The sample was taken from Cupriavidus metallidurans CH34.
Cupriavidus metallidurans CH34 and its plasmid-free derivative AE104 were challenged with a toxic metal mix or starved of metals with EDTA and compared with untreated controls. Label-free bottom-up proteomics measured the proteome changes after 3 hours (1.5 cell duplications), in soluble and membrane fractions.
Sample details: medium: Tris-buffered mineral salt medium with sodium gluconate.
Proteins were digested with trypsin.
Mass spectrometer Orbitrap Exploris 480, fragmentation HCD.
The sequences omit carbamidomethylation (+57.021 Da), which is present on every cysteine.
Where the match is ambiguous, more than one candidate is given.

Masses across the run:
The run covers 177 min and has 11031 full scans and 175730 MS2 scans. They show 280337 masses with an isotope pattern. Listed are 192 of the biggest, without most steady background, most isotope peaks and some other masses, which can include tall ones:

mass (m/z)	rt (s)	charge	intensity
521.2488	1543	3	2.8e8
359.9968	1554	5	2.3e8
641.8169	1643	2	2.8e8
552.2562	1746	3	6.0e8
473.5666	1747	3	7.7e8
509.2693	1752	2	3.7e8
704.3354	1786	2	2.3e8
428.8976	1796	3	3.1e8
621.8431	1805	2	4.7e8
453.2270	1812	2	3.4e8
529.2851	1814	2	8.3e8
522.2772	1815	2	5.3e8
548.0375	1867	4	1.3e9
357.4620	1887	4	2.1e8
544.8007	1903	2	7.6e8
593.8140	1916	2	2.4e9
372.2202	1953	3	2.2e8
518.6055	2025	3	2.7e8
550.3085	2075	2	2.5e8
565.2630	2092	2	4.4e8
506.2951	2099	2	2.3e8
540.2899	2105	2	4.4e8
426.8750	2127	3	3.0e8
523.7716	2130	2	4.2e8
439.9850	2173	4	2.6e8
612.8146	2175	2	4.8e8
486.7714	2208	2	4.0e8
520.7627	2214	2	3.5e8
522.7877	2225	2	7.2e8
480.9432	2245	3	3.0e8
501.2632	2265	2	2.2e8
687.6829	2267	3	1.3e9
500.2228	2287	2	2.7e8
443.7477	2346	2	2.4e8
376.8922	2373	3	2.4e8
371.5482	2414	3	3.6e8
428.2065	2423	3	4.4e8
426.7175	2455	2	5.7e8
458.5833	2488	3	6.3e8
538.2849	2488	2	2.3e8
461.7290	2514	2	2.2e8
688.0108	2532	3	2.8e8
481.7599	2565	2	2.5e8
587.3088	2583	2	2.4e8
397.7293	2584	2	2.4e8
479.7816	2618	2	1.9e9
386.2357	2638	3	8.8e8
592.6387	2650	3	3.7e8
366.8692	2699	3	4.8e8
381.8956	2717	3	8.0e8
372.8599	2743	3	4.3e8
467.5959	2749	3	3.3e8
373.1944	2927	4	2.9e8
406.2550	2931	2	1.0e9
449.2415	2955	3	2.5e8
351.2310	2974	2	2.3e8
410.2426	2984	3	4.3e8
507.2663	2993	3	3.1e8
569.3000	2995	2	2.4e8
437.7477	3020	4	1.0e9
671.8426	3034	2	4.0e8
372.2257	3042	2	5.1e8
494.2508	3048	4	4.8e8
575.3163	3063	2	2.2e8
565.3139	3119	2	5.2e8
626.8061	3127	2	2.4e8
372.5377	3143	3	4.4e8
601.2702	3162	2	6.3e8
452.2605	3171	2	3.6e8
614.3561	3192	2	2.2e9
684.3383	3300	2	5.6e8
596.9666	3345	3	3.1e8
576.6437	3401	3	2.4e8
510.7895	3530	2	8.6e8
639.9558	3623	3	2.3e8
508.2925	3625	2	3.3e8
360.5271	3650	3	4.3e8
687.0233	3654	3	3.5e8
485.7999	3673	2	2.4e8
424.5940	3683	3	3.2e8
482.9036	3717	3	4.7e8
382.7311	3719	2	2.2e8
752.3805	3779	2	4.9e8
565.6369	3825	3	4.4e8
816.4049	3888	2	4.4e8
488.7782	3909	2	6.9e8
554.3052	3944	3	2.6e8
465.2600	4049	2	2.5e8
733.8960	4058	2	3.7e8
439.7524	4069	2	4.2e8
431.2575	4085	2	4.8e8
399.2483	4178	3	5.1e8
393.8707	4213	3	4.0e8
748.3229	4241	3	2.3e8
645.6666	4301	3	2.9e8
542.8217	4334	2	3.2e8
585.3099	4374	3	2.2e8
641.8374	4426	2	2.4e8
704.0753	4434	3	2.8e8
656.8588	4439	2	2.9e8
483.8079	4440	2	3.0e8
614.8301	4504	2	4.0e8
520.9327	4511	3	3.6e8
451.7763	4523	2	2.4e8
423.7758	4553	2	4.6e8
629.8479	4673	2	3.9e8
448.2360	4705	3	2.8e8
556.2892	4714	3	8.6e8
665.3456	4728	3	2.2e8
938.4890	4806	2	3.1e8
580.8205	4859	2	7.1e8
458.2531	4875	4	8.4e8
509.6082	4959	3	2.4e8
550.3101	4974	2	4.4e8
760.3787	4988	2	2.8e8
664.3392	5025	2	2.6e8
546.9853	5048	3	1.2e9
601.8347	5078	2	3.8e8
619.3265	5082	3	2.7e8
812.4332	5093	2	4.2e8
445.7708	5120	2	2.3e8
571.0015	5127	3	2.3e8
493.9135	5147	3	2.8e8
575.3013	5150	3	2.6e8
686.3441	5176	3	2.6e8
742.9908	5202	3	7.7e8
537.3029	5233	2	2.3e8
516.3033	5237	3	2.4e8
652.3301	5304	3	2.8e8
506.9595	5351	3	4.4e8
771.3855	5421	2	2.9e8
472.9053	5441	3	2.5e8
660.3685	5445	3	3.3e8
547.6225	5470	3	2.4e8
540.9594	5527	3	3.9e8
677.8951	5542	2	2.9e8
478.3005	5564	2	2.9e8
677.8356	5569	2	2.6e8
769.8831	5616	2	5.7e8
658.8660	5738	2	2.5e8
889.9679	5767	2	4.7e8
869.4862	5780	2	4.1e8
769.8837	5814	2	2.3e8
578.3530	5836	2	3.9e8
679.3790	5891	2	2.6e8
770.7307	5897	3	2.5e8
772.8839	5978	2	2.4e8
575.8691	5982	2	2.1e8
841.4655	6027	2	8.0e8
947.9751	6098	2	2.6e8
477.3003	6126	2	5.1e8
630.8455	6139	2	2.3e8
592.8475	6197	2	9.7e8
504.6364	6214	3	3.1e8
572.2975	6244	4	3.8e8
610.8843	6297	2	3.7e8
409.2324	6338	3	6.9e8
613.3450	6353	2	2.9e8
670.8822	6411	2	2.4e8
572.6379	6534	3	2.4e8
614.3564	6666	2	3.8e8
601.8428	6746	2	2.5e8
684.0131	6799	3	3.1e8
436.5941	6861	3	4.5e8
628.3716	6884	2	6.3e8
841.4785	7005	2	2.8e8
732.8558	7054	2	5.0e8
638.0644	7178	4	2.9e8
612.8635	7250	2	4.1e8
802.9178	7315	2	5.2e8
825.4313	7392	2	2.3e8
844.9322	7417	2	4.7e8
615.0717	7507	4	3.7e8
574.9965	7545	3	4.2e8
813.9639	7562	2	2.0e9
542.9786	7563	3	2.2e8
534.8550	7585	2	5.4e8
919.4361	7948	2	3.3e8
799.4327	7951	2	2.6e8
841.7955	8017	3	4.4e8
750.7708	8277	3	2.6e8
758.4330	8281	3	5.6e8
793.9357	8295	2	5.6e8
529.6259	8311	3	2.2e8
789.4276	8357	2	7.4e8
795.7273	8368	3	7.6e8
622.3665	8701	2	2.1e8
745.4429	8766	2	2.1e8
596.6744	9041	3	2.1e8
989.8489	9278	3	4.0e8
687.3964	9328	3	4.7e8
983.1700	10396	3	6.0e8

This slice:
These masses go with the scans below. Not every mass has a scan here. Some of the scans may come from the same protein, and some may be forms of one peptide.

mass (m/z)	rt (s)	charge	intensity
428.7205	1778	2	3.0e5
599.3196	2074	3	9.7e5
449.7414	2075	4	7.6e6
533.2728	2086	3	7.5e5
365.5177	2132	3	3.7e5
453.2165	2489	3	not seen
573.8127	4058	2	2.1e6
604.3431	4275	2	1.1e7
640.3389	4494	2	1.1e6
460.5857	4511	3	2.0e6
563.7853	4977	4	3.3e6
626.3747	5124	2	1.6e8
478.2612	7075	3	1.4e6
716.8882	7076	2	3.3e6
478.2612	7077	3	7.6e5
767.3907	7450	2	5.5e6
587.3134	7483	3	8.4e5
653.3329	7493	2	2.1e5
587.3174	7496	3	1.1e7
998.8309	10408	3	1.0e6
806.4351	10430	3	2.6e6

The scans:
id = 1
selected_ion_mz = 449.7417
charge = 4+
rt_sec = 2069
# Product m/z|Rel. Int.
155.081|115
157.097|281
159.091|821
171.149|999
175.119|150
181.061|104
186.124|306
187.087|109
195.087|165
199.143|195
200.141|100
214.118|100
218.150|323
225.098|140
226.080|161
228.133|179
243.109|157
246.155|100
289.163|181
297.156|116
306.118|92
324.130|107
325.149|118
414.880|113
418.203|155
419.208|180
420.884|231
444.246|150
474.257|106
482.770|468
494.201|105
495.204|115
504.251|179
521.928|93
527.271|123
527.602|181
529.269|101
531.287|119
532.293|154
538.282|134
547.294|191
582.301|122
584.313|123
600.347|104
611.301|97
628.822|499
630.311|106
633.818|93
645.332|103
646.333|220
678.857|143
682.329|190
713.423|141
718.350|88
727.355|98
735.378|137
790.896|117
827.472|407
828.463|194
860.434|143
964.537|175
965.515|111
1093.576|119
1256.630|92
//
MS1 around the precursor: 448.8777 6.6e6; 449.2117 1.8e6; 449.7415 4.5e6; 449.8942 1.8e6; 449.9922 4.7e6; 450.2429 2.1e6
Matched peaks: 218.150 [y2] | 444.246 [y4] | 600.347 [y5] | 827.472 [y7] | 964.537 [y8] | 482.770 [y8²⁺] | 1093.576 [y9] | 547.294 [y9²⁺] | 1256.630 [y10] | 628.822 [y10²⁺] | 735.378 [y12²⁺] | 199.143 [b2] | 200.141 [y2-H2O] | 474.257 [y8-NH3²⁺] | 538.282 [y9-H2O²⁺] | 790.896 [y13-NH3²⁺] | 171.149 [a2]
Rank 1: VVQNVYEHNLRPEAK
Match confidence: 99%
Source protein: Glutathione s-transferase protein (gstN, Q1LK62)
Probably mixed in: HGESTWNLENR (3+), giving 175.119 [y1] | 195.087 [b2] | 289.163 [y2] | 324.130 [b3] | 418.203 [y3] | 531.287 [y4] | 645.332 [y5]

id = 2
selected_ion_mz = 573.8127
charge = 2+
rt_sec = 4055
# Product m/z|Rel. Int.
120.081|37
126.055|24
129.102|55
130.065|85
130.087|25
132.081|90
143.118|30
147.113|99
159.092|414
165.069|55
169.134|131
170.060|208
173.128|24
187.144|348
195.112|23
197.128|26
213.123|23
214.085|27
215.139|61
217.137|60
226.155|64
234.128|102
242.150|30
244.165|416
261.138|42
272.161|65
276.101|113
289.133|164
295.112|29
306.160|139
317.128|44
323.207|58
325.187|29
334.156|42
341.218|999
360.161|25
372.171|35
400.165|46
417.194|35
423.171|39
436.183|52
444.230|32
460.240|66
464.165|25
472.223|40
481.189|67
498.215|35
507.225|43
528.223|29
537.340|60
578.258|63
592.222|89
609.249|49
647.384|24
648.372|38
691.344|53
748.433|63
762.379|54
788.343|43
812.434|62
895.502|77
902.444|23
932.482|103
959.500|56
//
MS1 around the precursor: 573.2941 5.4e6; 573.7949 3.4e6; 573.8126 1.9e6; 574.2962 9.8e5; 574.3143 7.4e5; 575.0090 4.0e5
Matched peaks: 147.113 [y1] | 436.183 [y3] | 507.225 [y4] | 578.258 [y5] | 691.344 [y6] | 762.379 [y7] | 932.482 [y9] | 215.139 [b2] | 272.161 [b3] | 129.102 [y1-H2O] | 130.087 [y1-NH3] | 197.128 [b2-H2O] | 187.144 [a2] | 244.165 [a3] | 242.150 [GLA internal]
Rank 1: TIGLALAACEK
Match confidence: 99%
Source protein: Glutathione s-transferase protein (gstN, Q1LK62)
Probably mixed in: WFM(+15.99)QPVPPK (2+), giving 334.156 [b2] | 341.218 [y3] | 481.189 [b3] | 537.340 [y5] | 609.249 [b4] | 812.434 [y7] | 959.500 [y8]

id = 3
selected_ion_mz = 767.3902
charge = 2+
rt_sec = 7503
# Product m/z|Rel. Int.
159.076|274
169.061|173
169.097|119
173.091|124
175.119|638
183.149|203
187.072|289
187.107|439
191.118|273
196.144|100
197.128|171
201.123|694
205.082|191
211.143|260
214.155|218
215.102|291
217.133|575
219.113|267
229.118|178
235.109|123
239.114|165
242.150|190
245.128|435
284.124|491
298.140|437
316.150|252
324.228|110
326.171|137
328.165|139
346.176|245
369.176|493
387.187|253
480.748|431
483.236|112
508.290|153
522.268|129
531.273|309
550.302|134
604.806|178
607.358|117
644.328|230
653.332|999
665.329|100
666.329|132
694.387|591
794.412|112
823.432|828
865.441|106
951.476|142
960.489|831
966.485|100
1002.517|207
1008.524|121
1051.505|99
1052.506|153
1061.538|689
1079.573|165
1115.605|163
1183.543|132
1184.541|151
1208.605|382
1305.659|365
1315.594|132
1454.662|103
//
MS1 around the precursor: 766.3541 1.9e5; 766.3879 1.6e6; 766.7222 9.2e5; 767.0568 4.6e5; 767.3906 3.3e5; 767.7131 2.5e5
Matched peaks: 175.119 [y1] | 508.290 [y4] | 607.358 [y5] | 694.387 [y6] | 823.432 [y7] | 960.489 [y8] | 480.748 [y8²⁺] | 1061.538 [y9] | 531.273 [y9²⁺] | 1208.605 [y10] | 604.806 [y10²⁺] | 1305.659 [y11] | 653.332 [y11²⁺] | 229.118 [b2] | 326.171 [b3] | 522.268 [y9-H2O²⁺] | 644.328 [y11-H2O²⁺] | 201.123 [a2] | 169.097 [SV-H2O internal] | 183.149 [LP-CO internal] | 187.107 [SV internal] | 211.143 [LP internal] | 217.133 [PF-CO internal] | 239.114 [TH internal] | 245.128 [PF internal] | 298.140 [ESV-H2O internal] | 316.150 [ESV internal] | 328.165 [PFT-H2O internal] | 346.176 [PFT internal] | 483.236 [PFTH internal]
Rank 1: DLPFTHESVSVFR
Match confidence: 99%
Source protein: Glutathione s-transferase protein (gstN, Q1LK62)

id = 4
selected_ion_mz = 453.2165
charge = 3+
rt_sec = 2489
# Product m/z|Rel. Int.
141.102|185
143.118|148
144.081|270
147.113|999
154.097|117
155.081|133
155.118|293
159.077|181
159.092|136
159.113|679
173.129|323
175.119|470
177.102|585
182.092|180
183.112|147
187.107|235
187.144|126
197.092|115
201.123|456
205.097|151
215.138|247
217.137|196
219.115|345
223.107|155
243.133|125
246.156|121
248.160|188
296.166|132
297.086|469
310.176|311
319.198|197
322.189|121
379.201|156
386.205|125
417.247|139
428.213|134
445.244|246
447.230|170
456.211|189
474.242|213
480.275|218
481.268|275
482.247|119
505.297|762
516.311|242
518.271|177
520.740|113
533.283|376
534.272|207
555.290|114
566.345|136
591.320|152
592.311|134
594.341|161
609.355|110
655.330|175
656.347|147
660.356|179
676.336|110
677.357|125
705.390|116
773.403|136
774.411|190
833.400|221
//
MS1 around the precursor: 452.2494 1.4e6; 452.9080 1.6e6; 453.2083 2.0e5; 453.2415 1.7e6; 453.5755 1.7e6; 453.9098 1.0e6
Matched peaks: no assignments
Rank 1: no reliable match

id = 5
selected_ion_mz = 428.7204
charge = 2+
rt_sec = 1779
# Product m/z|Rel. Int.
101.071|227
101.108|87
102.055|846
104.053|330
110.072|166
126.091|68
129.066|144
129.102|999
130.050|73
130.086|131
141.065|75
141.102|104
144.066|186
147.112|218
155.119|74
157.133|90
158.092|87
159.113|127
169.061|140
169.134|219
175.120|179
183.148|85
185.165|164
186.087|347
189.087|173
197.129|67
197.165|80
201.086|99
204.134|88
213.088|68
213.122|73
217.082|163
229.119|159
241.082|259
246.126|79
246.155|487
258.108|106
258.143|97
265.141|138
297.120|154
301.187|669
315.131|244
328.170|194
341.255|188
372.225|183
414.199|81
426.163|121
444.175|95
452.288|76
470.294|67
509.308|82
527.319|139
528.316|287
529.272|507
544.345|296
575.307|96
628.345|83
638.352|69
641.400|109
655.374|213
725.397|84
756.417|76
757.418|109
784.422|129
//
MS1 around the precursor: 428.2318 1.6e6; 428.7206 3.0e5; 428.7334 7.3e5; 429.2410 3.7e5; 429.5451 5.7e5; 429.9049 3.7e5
Matched peaks: 175.120 [y1] | 246.155 [y2] | 529.272 [y5] | 265.141 [y5²⁺] | 628.345 [y6] | 725.397 [y7] | 328.170 [b3] | 158.092 [y1-NH3] | 104.053 [imm(M)]
Rank 1: MPVPADAR
Match confidence: 85%
Source protein: Glutathione s-transferase protein (gstN, Q1LK62)
Probably mixed in: DTLGVAPGK (2+), giving 147.112 [y1] | 204.134 [y2] | 217.082 [b2] | 301.187 [y3] | 372.225 [y4] | 528.316 [y6] | 641.400 [y7]

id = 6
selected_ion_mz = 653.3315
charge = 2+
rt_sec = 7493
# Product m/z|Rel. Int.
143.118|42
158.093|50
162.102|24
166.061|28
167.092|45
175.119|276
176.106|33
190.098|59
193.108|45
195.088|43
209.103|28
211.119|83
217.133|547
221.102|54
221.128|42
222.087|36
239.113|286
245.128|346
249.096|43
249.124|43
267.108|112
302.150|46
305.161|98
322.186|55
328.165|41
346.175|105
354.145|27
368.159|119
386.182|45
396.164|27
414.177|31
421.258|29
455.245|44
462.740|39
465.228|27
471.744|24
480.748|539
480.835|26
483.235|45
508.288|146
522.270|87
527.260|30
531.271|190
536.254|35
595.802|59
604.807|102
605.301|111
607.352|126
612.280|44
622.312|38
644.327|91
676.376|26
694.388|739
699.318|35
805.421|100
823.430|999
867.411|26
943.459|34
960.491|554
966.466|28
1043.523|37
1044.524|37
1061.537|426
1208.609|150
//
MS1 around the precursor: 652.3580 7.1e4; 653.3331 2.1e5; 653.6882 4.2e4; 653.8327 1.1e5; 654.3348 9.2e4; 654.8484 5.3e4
Against scan 3, the neutral mass is about 228.12 Da lighter. Recurring here: scan 3's y6, y7, y8, y8²⁺, y9, y9²⁺, y10 and y10²⁺.
Matched peaks: 175.119 [y1] | 322.186 [y2] | 421.258 [y3] | 508.288 [y4] | 607.352 [y5] | 694.388 [y6] | 823.430 [y7] | 960.491 [y8] | 480.748 [y8²⁺] | 1061.537 [y9] | 531.271 [y9²⁺] | 1208.609 [y10] | 604.807 [y10²⁺] | 245.128 [b2] | 346.175 [b3] | 483.235 [b4] | 612.280 [b5] | 158.093 [y1-NH3] | 305.161 [y2-NH3] | 676.376 [y6-H2O] | 805.421 [y7-H2O] | 943.459 [y8-NH3] | 471.744 [y8-H2O²⁺] | 1043.523 [y9-H2O] | 522.270 [y9-H2O²⁺] | 595.802 [y10-H2O²⁺] | 328.165 [b3-H2O] | 465.228 [b4-H2O] | 966.466 [b9-H2O] | 217.133 [a2] | 644.327 [prec-H2O²⁺] | 211.119 [TH-CO internal] | 221.102 [TH-H2O internal] | 221.128 [FT-CO internal] | 239.113 [TH internal] | 249.096 [HE-H2O internal] | 249.124 [FT internal] | 267.108 [HE internal] | 368.159 [THE internal] | 386.182 [FTH internal] | 1044.524 [y9-H2O+i]
Rank 1: PFTHESVSVFR
Match confidence: 99%
Source protein: Glutathione s-transferase protein (gstN, Q1LK62)

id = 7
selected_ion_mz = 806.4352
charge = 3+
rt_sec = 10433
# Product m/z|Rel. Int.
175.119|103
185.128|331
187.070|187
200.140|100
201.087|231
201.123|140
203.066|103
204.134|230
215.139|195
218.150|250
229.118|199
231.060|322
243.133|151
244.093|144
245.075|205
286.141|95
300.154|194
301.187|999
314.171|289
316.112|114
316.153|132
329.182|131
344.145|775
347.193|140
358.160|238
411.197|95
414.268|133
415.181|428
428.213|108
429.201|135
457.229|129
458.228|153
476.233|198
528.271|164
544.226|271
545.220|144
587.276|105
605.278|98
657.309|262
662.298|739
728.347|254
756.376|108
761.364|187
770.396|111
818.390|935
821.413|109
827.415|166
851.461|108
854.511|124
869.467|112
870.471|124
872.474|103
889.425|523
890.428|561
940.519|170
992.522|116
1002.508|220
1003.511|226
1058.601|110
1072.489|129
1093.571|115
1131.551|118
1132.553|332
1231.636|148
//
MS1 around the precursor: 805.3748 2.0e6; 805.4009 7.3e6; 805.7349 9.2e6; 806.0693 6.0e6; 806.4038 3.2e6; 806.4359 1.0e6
Matched peaks: 204.134 [y2] | 301.187 [y3] | 414.268 [y4] | 992.522 [y9] | 1093.571 [y10] | 185.128 [b2] | 300.154 [b3] | 428.213 [b4] | 869.467 [b9] | 940.519 [b10] | 851.461 [b9-H2O] | 870.471 [b9+i]
Rank 1: ALDQVGLTAAVVWTFTQAMLPGK
Match confidence: 90%
Source protein: Glutathione s-transferase protein (gstN, Q1LK62)

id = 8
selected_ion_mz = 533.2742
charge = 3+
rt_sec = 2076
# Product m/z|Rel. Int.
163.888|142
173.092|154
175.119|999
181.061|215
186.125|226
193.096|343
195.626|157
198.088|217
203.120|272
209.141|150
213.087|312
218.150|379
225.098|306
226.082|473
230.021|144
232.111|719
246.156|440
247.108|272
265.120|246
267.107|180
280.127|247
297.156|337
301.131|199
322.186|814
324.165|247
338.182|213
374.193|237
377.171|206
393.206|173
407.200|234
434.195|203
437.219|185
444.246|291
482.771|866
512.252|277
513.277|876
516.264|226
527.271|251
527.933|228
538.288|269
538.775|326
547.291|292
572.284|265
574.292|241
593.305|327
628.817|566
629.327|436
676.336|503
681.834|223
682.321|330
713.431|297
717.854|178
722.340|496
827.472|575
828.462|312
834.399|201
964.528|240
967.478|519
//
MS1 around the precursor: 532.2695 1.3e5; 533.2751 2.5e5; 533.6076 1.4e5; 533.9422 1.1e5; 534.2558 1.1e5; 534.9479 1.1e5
Against scan 1, this peptide measures about 198.14 Da lighter. Shared peaks include that scan's y2, y4, y7, y8, y8²⁺, y9²⁺ and y10²⁺.
Matched peaks: 218.150 [y2] | 444.246 [y4] | 713.431 [y6] | 827.472 [y7] | 964.528 [y8] | 482.771 [y8²⁺] | 547.291 [y9²⁺] | 628.817 [y10²⁺] | 538.288 [y9-H2O²⁺] | 538.775 [y9-NH3²⁺] | 225.098 [b2-H2O] | 226.082 [b2-NH3] | 324.165 [b3-H2O] | 377.171 [b6-H2O²⁺] | 434.195 [b7-H2O²⁺] | 681.834 [b11-H2O²⁺] | 682.321 [b11-NH3²⁺] | 527.271 [prec-H2O³⁺]
Rank 1: QNVYEHNLRPEAK
Match confidence: 99%
Source protein: Glutathione s-transferase protein (gstN, Q1LK62)

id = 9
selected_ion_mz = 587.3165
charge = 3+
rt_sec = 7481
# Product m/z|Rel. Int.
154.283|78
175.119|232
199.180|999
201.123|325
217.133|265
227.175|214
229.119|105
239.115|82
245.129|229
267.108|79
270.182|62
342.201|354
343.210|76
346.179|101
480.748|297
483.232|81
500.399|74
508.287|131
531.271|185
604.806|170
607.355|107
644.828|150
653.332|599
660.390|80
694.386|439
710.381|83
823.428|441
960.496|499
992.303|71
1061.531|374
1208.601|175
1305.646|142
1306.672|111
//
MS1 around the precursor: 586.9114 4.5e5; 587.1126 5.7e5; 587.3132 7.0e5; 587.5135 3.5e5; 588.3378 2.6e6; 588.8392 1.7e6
Against scan 3, the neutral mass is about 226.16 Da heavier. The peaks in common include that scan's y8, y8²⁺, y9, y9²⁺, y10, y10²⁺, y11 and y11²⁺.
Matched peaks: 175.119 [y1] | 508.287 [y4] | 607.355 [y5] | 694.386 [y6] | 823.428 [y7] | 960.496 [y8] | 480.748 [y8²⁺] | 1061.531 [y9] | 531.271 [y9²⁺] | 1208.601 [y10] | 604.806 [y10²⁺] | 1305.646 [y11] | 653.332 [y11²⁺] | 227.175 [b2] | 342.201 [b3] | 199.180 [a2] | 201.123 [LD-CO internal] | 217.133 [PF-CO internal] | 229.119 [LD internal] | 239.115 [TH internal] | 245.129 [PF internal] | 267.108 [HE internal] | 483.232 [PFTH internal]
Rank 1: LLDLPFTHESVSVFR
Match confidence: 99%
Source protein: Glutathione s-transferase protein (gstN, Q1LK62)

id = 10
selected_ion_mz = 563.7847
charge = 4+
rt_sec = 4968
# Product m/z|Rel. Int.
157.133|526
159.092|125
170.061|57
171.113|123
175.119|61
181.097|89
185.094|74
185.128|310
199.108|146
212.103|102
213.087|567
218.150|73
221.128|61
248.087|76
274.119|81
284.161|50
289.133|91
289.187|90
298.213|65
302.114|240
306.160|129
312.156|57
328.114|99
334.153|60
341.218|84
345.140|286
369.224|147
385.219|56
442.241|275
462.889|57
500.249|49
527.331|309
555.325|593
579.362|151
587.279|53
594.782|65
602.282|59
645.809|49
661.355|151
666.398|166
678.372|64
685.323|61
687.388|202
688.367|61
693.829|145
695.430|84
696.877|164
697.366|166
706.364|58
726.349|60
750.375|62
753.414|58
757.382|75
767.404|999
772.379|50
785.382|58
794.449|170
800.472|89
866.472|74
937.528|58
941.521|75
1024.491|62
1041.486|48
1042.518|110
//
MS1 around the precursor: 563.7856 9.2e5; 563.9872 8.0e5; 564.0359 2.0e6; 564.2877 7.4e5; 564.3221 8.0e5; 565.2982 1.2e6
Matched peaks: no assignments
Rank 1: none found
Part of the spectrum fits: AIIAGAGGAAHLPGMIAAK (3+), giving 185.128 [b2] | 218.150 [y2] | 289.187 [y3] | 298.213 [b3] | 687.388 [y7] | 800.472 [y8] | 937.528 [y9]

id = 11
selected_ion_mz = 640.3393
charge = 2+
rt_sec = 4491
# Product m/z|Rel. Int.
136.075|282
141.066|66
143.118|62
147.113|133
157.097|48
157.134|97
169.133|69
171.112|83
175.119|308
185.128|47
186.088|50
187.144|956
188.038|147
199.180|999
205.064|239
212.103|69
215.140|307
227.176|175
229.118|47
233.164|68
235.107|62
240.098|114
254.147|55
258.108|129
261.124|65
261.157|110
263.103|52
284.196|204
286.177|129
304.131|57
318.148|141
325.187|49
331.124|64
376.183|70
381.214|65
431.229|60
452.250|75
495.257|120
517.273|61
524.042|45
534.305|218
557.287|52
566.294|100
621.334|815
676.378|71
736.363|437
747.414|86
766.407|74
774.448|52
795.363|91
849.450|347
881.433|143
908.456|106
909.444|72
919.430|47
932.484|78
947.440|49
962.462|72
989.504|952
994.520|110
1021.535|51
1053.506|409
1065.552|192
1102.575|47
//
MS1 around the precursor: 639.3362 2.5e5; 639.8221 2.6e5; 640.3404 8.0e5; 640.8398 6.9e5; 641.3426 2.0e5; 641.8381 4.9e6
Matched peaks: 175.119 [y1] | 534.305 [y4] | 621.334 [y5] | 736.363 [y6] | 849.450 [y7] | 1053.506 [y9] | 227.176 [b2] | 284.196 [b3] | 431.229 [b4] | 517.273 [y4-NH3] | 932.484 [y8-CH4SO] | 989.504 [y9-CH4SO] | 199.180 [a2] | 143.118 [IG-CO internal] | 171.112 [IG internal] | 205.064 [GM(+15.99) internal] | 229.118 [LD internal] | 261.124 [PY internal] | 318.148 [IGM(+15.99) internal] | 136.075 [imm(Y)]
Rank 1: LIGM(+15.99)LDSPYVR
Match confidence: 99%
Source protein: Glutathione s-transferase protein (gstN, Q1LK62)

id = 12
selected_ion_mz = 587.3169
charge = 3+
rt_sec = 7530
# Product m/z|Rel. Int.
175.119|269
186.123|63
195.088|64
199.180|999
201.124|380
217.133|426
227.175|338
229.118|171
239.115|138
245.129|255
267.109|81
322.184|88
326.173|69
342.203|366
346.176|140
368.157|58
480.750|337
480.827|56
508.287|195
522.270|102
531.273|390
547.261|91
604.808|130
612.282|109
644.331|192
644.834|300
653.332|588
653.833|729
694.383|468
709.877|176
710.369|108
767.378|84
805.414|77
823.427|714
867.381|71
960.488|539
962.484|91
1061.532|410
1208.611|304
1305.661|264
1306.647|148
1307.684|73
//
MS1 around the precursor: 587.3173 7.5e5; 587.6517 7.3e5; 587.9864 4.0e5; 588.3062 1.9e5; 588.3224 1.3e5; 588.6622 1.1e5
The same precursor as scan 9. Recurring here: that scan's y8, y8²⁺, y9, y9²⁺, y10, y10²⁺, y11 and y11²⁺.
Matched peaks: 175.119 [y1] | 322.184 [y2] | 508.287 [y4] | 694.383 [y6] | 823.427 [y7] | 960.488 [y8] | 480.750 [y8²⁺] | 1061.532 [y9] | 531.273 [y9²⁺] | 1208.611 [y10] | 604.808 [y10²⁺] | 1305.661 [y11] | 653.332 [y11²⁺] | 709.877 [y12²⁺] | 767.378 [y13²⁺] | 227.175 [b2] | 342.203 [b3] | 805.414 [y7-H2O] | 522.270 [y9-H2O²⁺] | 644.331 [y11-H2O²⁺] | 199.180 [a2] | 201.124 [LD-CO internal] | 217.133 [PF-CO internal] | 229.118 [LD internal] | 239.115 [TH internal] | 245.129 [PF internal] | 267.109 [HE internal] | 326.173 [DLP internal] | 346.176 [PFT internal] | 368.157 [THE internal] | 644.834 [y11-H2O²⁺+i] | 653.833 [y11²⁺+i]
Rank 1: LLDLPFTHESVSVFR
Match confidence: 99%
Source protein: Glutathione s-transferase protein (gstN, Q1LK62)

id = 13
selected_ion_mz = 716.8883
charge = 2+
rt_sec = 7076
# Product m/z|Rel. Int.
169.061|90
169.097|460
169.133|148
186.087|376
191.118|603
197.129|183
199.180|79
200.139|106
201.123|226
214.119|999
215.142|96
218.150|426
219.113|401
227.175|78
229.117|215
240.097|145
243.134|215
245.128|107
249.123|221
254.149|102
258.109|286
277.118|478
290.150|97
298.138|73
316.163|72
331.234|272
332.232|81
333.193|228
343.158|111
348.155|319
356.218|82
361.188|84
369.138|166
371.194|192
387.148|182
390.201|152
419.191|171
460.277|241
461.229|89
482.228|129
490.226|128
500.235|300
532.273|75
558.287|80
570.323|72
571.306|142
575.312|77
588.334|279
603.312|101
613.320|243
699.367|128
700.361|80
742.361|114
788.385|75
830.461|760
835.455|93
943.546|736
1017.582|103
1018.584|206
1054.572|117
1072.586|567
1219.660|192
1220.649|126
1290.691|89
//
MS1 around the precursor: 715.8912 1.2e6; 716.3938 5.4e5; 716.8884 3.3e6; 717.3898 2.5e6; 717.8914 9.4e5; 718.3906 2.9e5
Matched peaks: 218.150 [y2] | 331.234 [y3] | 460.277 [y4] | 588.334 [y5] | 830.461 [y7] | 943.546 [y8] | 1072.586 [y9] | 1219.660 [y10] | 1290.691 [y11] | 214.119 [b3] | 361.188 [b4] | 490.226 [b5] | 603.312 [b6] | 200.139 [y2-H2O] | 201.123 [y2-NH3] | 570.323 [y5-H2O] | 571.306 [y5-NH3] | 699.367 [y6-H2O] | 1054.572 [y9-H2O] | 333.193 [a4] | 191.118 [AF-CO internal] | 199.180 [LL-CO internal] | 219.113 [AF internal] | 227.175 [LL internal] | 240.097 [EQ-H2O internal] | 243.134 [EL internal] | 249.123 [FE-CO internal] | 258.109 [EQ internal] | 277.118 [FE internal] | 290.150 [AAF internal] | 348.155 [AFE internal] | 356.218 [ELL internal] | 369.138 [EQE-H2O internal] | 371.194 [LEQ internal] | 387.148 [EQE internal] | 390.201 [FEL internal] | 419.191 [AAFE internal] | 500.235 [LEQE internal]
Rank 1: AAAFELLEQEIAK
Match confidence: 99%
Source protein: Glutathione s-transferase protein (gstN, Q1LK62)

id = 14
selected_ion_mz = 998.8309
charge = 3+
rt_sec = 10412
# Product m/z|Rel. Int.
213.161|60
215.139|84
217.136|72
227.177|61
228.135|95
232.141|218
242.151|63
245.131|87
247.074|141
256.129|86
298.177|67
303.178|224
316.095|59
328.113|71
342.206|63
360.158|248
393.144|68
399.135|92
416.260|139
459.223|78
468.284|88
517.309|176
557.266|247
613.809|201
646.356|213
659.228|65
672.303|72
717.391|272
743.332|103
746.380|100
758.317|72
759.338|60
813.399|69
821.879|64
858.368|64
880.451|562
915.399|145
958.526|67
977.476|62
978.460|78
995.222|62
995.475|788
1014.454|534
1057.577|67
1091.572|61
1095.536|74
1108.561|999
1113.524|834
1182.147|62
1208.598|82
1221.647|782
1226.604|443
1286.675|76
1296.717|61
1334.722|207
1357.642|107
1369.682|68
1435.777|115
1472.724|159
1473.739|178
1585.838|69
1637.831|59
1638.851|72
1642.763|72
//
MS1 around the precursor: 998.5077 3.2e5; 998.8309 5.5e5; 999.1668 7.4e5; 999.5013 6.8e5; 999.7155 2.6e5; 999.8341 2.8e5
Matched peaks: 232.141 [y2] | 303.178 [y3] | 416.260 [y4] | 517.309 [y5] | 646.356 [y6] | 717.391 [y7] | 880.451 [y8] | 995.475 [y9] | 1108.561 [y10] | 1221.647 [y11] | 1334.722 [y12] | 1435.777 [y13] | 1637.831 [y15] | 256.129 [b3] | 468.284 [b5] | 743.332 [b7] | 858.368 [b8] | 915.399 [b9] | 1014.454 [b10] | 1113.524 [b11] | 1226.604 [b12] | 1357.642 [b13] | 977.476 [y9-H2O] | 978.460 [y9-NH3] | 1208.598 [b12-H2O] | 1642.763 [b16-H2O] | 228.135 [a3] | 213.161 [LV internal] | 215.139 [TL internal] | 217.136 [LM-CO internal] | 227.177 [LI internal] | 242.151 [LAG internal] | 245.131 [LM internal] | 247.074 [MD internal] | 298.177 [PSL internal] | 360.158 [LMD internal] | 459.223 [VLMD internal] | 672.303 [PSLVCD internal]
Rank 1: APSLVCDN(+0.98)GVVLMDSTLIIDYAETLAGR
Match confidence: 98%
Source protein: Glutathione s-transferase protein (gstN, Q1LK62)

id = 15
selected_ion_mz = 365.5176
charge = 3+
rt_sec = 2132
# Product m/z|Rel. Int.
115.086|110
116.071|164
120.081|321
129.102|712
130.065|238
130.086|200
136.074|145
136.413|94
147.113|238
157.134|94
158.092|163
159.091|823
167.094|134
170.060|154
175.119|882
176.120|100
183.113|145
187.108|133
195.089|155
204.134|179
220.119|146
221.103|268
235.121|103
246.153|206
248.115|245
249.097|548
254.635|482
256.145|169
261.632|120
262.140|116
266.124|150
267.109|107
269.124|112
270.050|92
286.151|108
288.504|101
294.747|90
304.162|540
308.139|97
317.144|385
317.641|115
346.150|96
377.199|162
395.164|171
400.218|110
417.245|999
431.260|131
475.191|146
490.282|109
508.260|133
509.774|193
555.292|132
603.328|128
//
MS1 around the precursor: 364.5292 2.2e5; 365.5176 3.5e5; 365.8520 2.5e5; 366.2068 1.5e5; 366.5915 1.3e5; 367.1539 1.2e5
Matched peaks: 175.119 [y1] | 304.162 [y2] | 417.245 [y3] | 603.328 [y4] | 266.124 [b2] | 395.164 [b3] | 158.092 [y1-NH3] | 286.151 [y2-H2O] | 400.218 [y3-NH3] | 248.115 [b2-H2O] | 249.097 [b2-NH3] | 475.191 [b4-NH3] | 267.109 [HE internal] | 159.091 [imm(W)] | 176.120 [y1+i]
Rank 1: QHEPWLER
Match confidence: 95%
Source protein: Glutathione s-transferase protein (gstN, Q1LK62)

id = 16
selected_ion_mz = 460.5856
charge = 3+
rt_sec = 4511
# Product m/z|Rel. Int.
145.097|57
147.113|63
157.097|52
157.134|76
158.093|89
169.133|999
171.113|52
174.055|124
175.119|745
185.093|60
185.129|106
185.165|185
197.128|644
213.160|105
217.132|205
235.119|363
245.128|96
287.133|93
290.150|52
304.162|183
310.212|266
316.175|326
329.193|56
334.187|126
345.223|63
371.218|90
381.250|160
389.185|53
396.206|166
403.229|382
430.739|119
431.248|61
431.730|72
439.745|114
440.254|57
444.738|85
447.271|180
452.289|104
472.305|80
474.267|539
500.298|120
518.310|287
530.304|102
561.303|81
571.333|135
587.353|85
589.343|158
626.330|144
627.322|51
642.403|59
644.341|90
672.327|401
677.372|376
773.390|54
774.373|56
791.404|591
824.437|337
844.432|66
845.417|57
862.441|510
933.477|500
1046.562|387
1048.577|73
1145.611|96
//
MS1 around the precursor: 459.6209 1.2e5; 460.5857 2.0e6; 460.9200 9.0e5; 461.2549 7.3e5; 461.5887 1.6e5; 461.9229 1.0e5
Matched peaks: 175.119 [y1] | 304.162 [y2] | 403.229 [y3] | 474.267 [y4] | 561.303 [y5] | 644.341 [y6] | 791.404 [y7] | 396.206 [y7²⁺] | 862.441 [y8] | 933.477 [y9] | 1046.562 [y10] | 235.119 [b2] | 334.187 [b3] | 447.271 [b4] | 518.310 [b5] | 589.343 [b6] | 158.093 [y1-NH3] | 287.133 [y2-NH3] | 626.330 [y6-H2O] | 773.390 [y7-H2O] | 774.373 [y7-NH3] | 844.432 [y8-H2O] | 845.417 [y8-NH3] | 316.175 [b3-H2O] | 500.298 [b5-H2O] | 571.333 [b6-H2O] | 444.738 [b9-H2O²⁺] | 157.134 [LA-CO internal] | 169.133 [PV-CO internal] | 171.113 [AV internal] | 185.129 [LA internal] | 185.165 [VL-CO internal] | 197.128 [PV internal] | 213.160 [VL internal] | 290.150 [AAF internal] | 310.212 [PVL internal] | 381.250 [PVLA internal] | 452.289 [PVLAA internal]
Rank 1: HPVLAAFT(-18.01)SAVER
Match confidence: 85%
Runners-up: HPVLAAFTS(-18.01)AVER (prob. 5%)
Localization is not certain.
Source protein: Glutathione s-transferase protein (gstN, Q1LK62)

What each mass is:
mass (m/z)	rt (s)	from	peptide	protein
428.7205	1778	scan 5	MPVPADAR	gstN
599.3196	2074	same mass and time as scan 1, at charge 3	VVQNVYEHNLRPEAK	gstN
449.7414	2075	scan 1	VVQNVYEHNLRPEAK	gstN
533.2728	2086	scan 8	QNVYEHNLRPEAK	gstN
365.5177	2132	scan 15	QHEPWLER	gstN
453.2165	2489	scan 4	no label	-
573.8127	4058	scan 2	TIGLALAACEK	gstN
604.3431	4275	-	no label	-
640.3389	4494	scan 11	LIGM(+15.99)LDSPYVR	gstN
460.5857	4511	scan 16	HPVLAAFT(-18.01)SAVER (site uncertain)	gstN
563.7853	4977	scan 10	no label	-
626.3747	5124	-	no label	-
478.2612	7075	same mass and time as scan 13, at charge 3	AAAFELLEQEIAK	gstN
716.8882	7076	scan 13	AAAFELLEQEIAK	gstN
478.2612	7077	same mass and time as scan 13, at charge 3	AAAFELLEQEIAK	gstN
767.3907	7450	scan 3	DLPFTHESVSVFR	gstN
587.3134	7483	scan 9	LLDLPFTHESVSVFR	gstN
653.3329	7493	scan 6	PFTHESVSVFR	gstN
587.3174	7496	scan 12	LLDLPFTHESVSVFR	gstN
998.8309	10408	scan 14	APSLVCDN(+0.98)GVVLMDSTLIIDYAETLAGR	gstN
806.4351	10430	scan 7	ALDQVGLTAAVVWTFTQAMLPGK	gstN

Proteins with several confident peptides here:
- Scans 1, 2, 3, 5, 6, 7, 8, 9, 11, 12, 13, 14, 15 and 16: 13 peptides of Glutathione s-transferase protein (gstN, Q1LK62). These scans cover residues 3-13, 21-35, 49-76, 92-125, 131-174 and 180-192 of its 202 residues.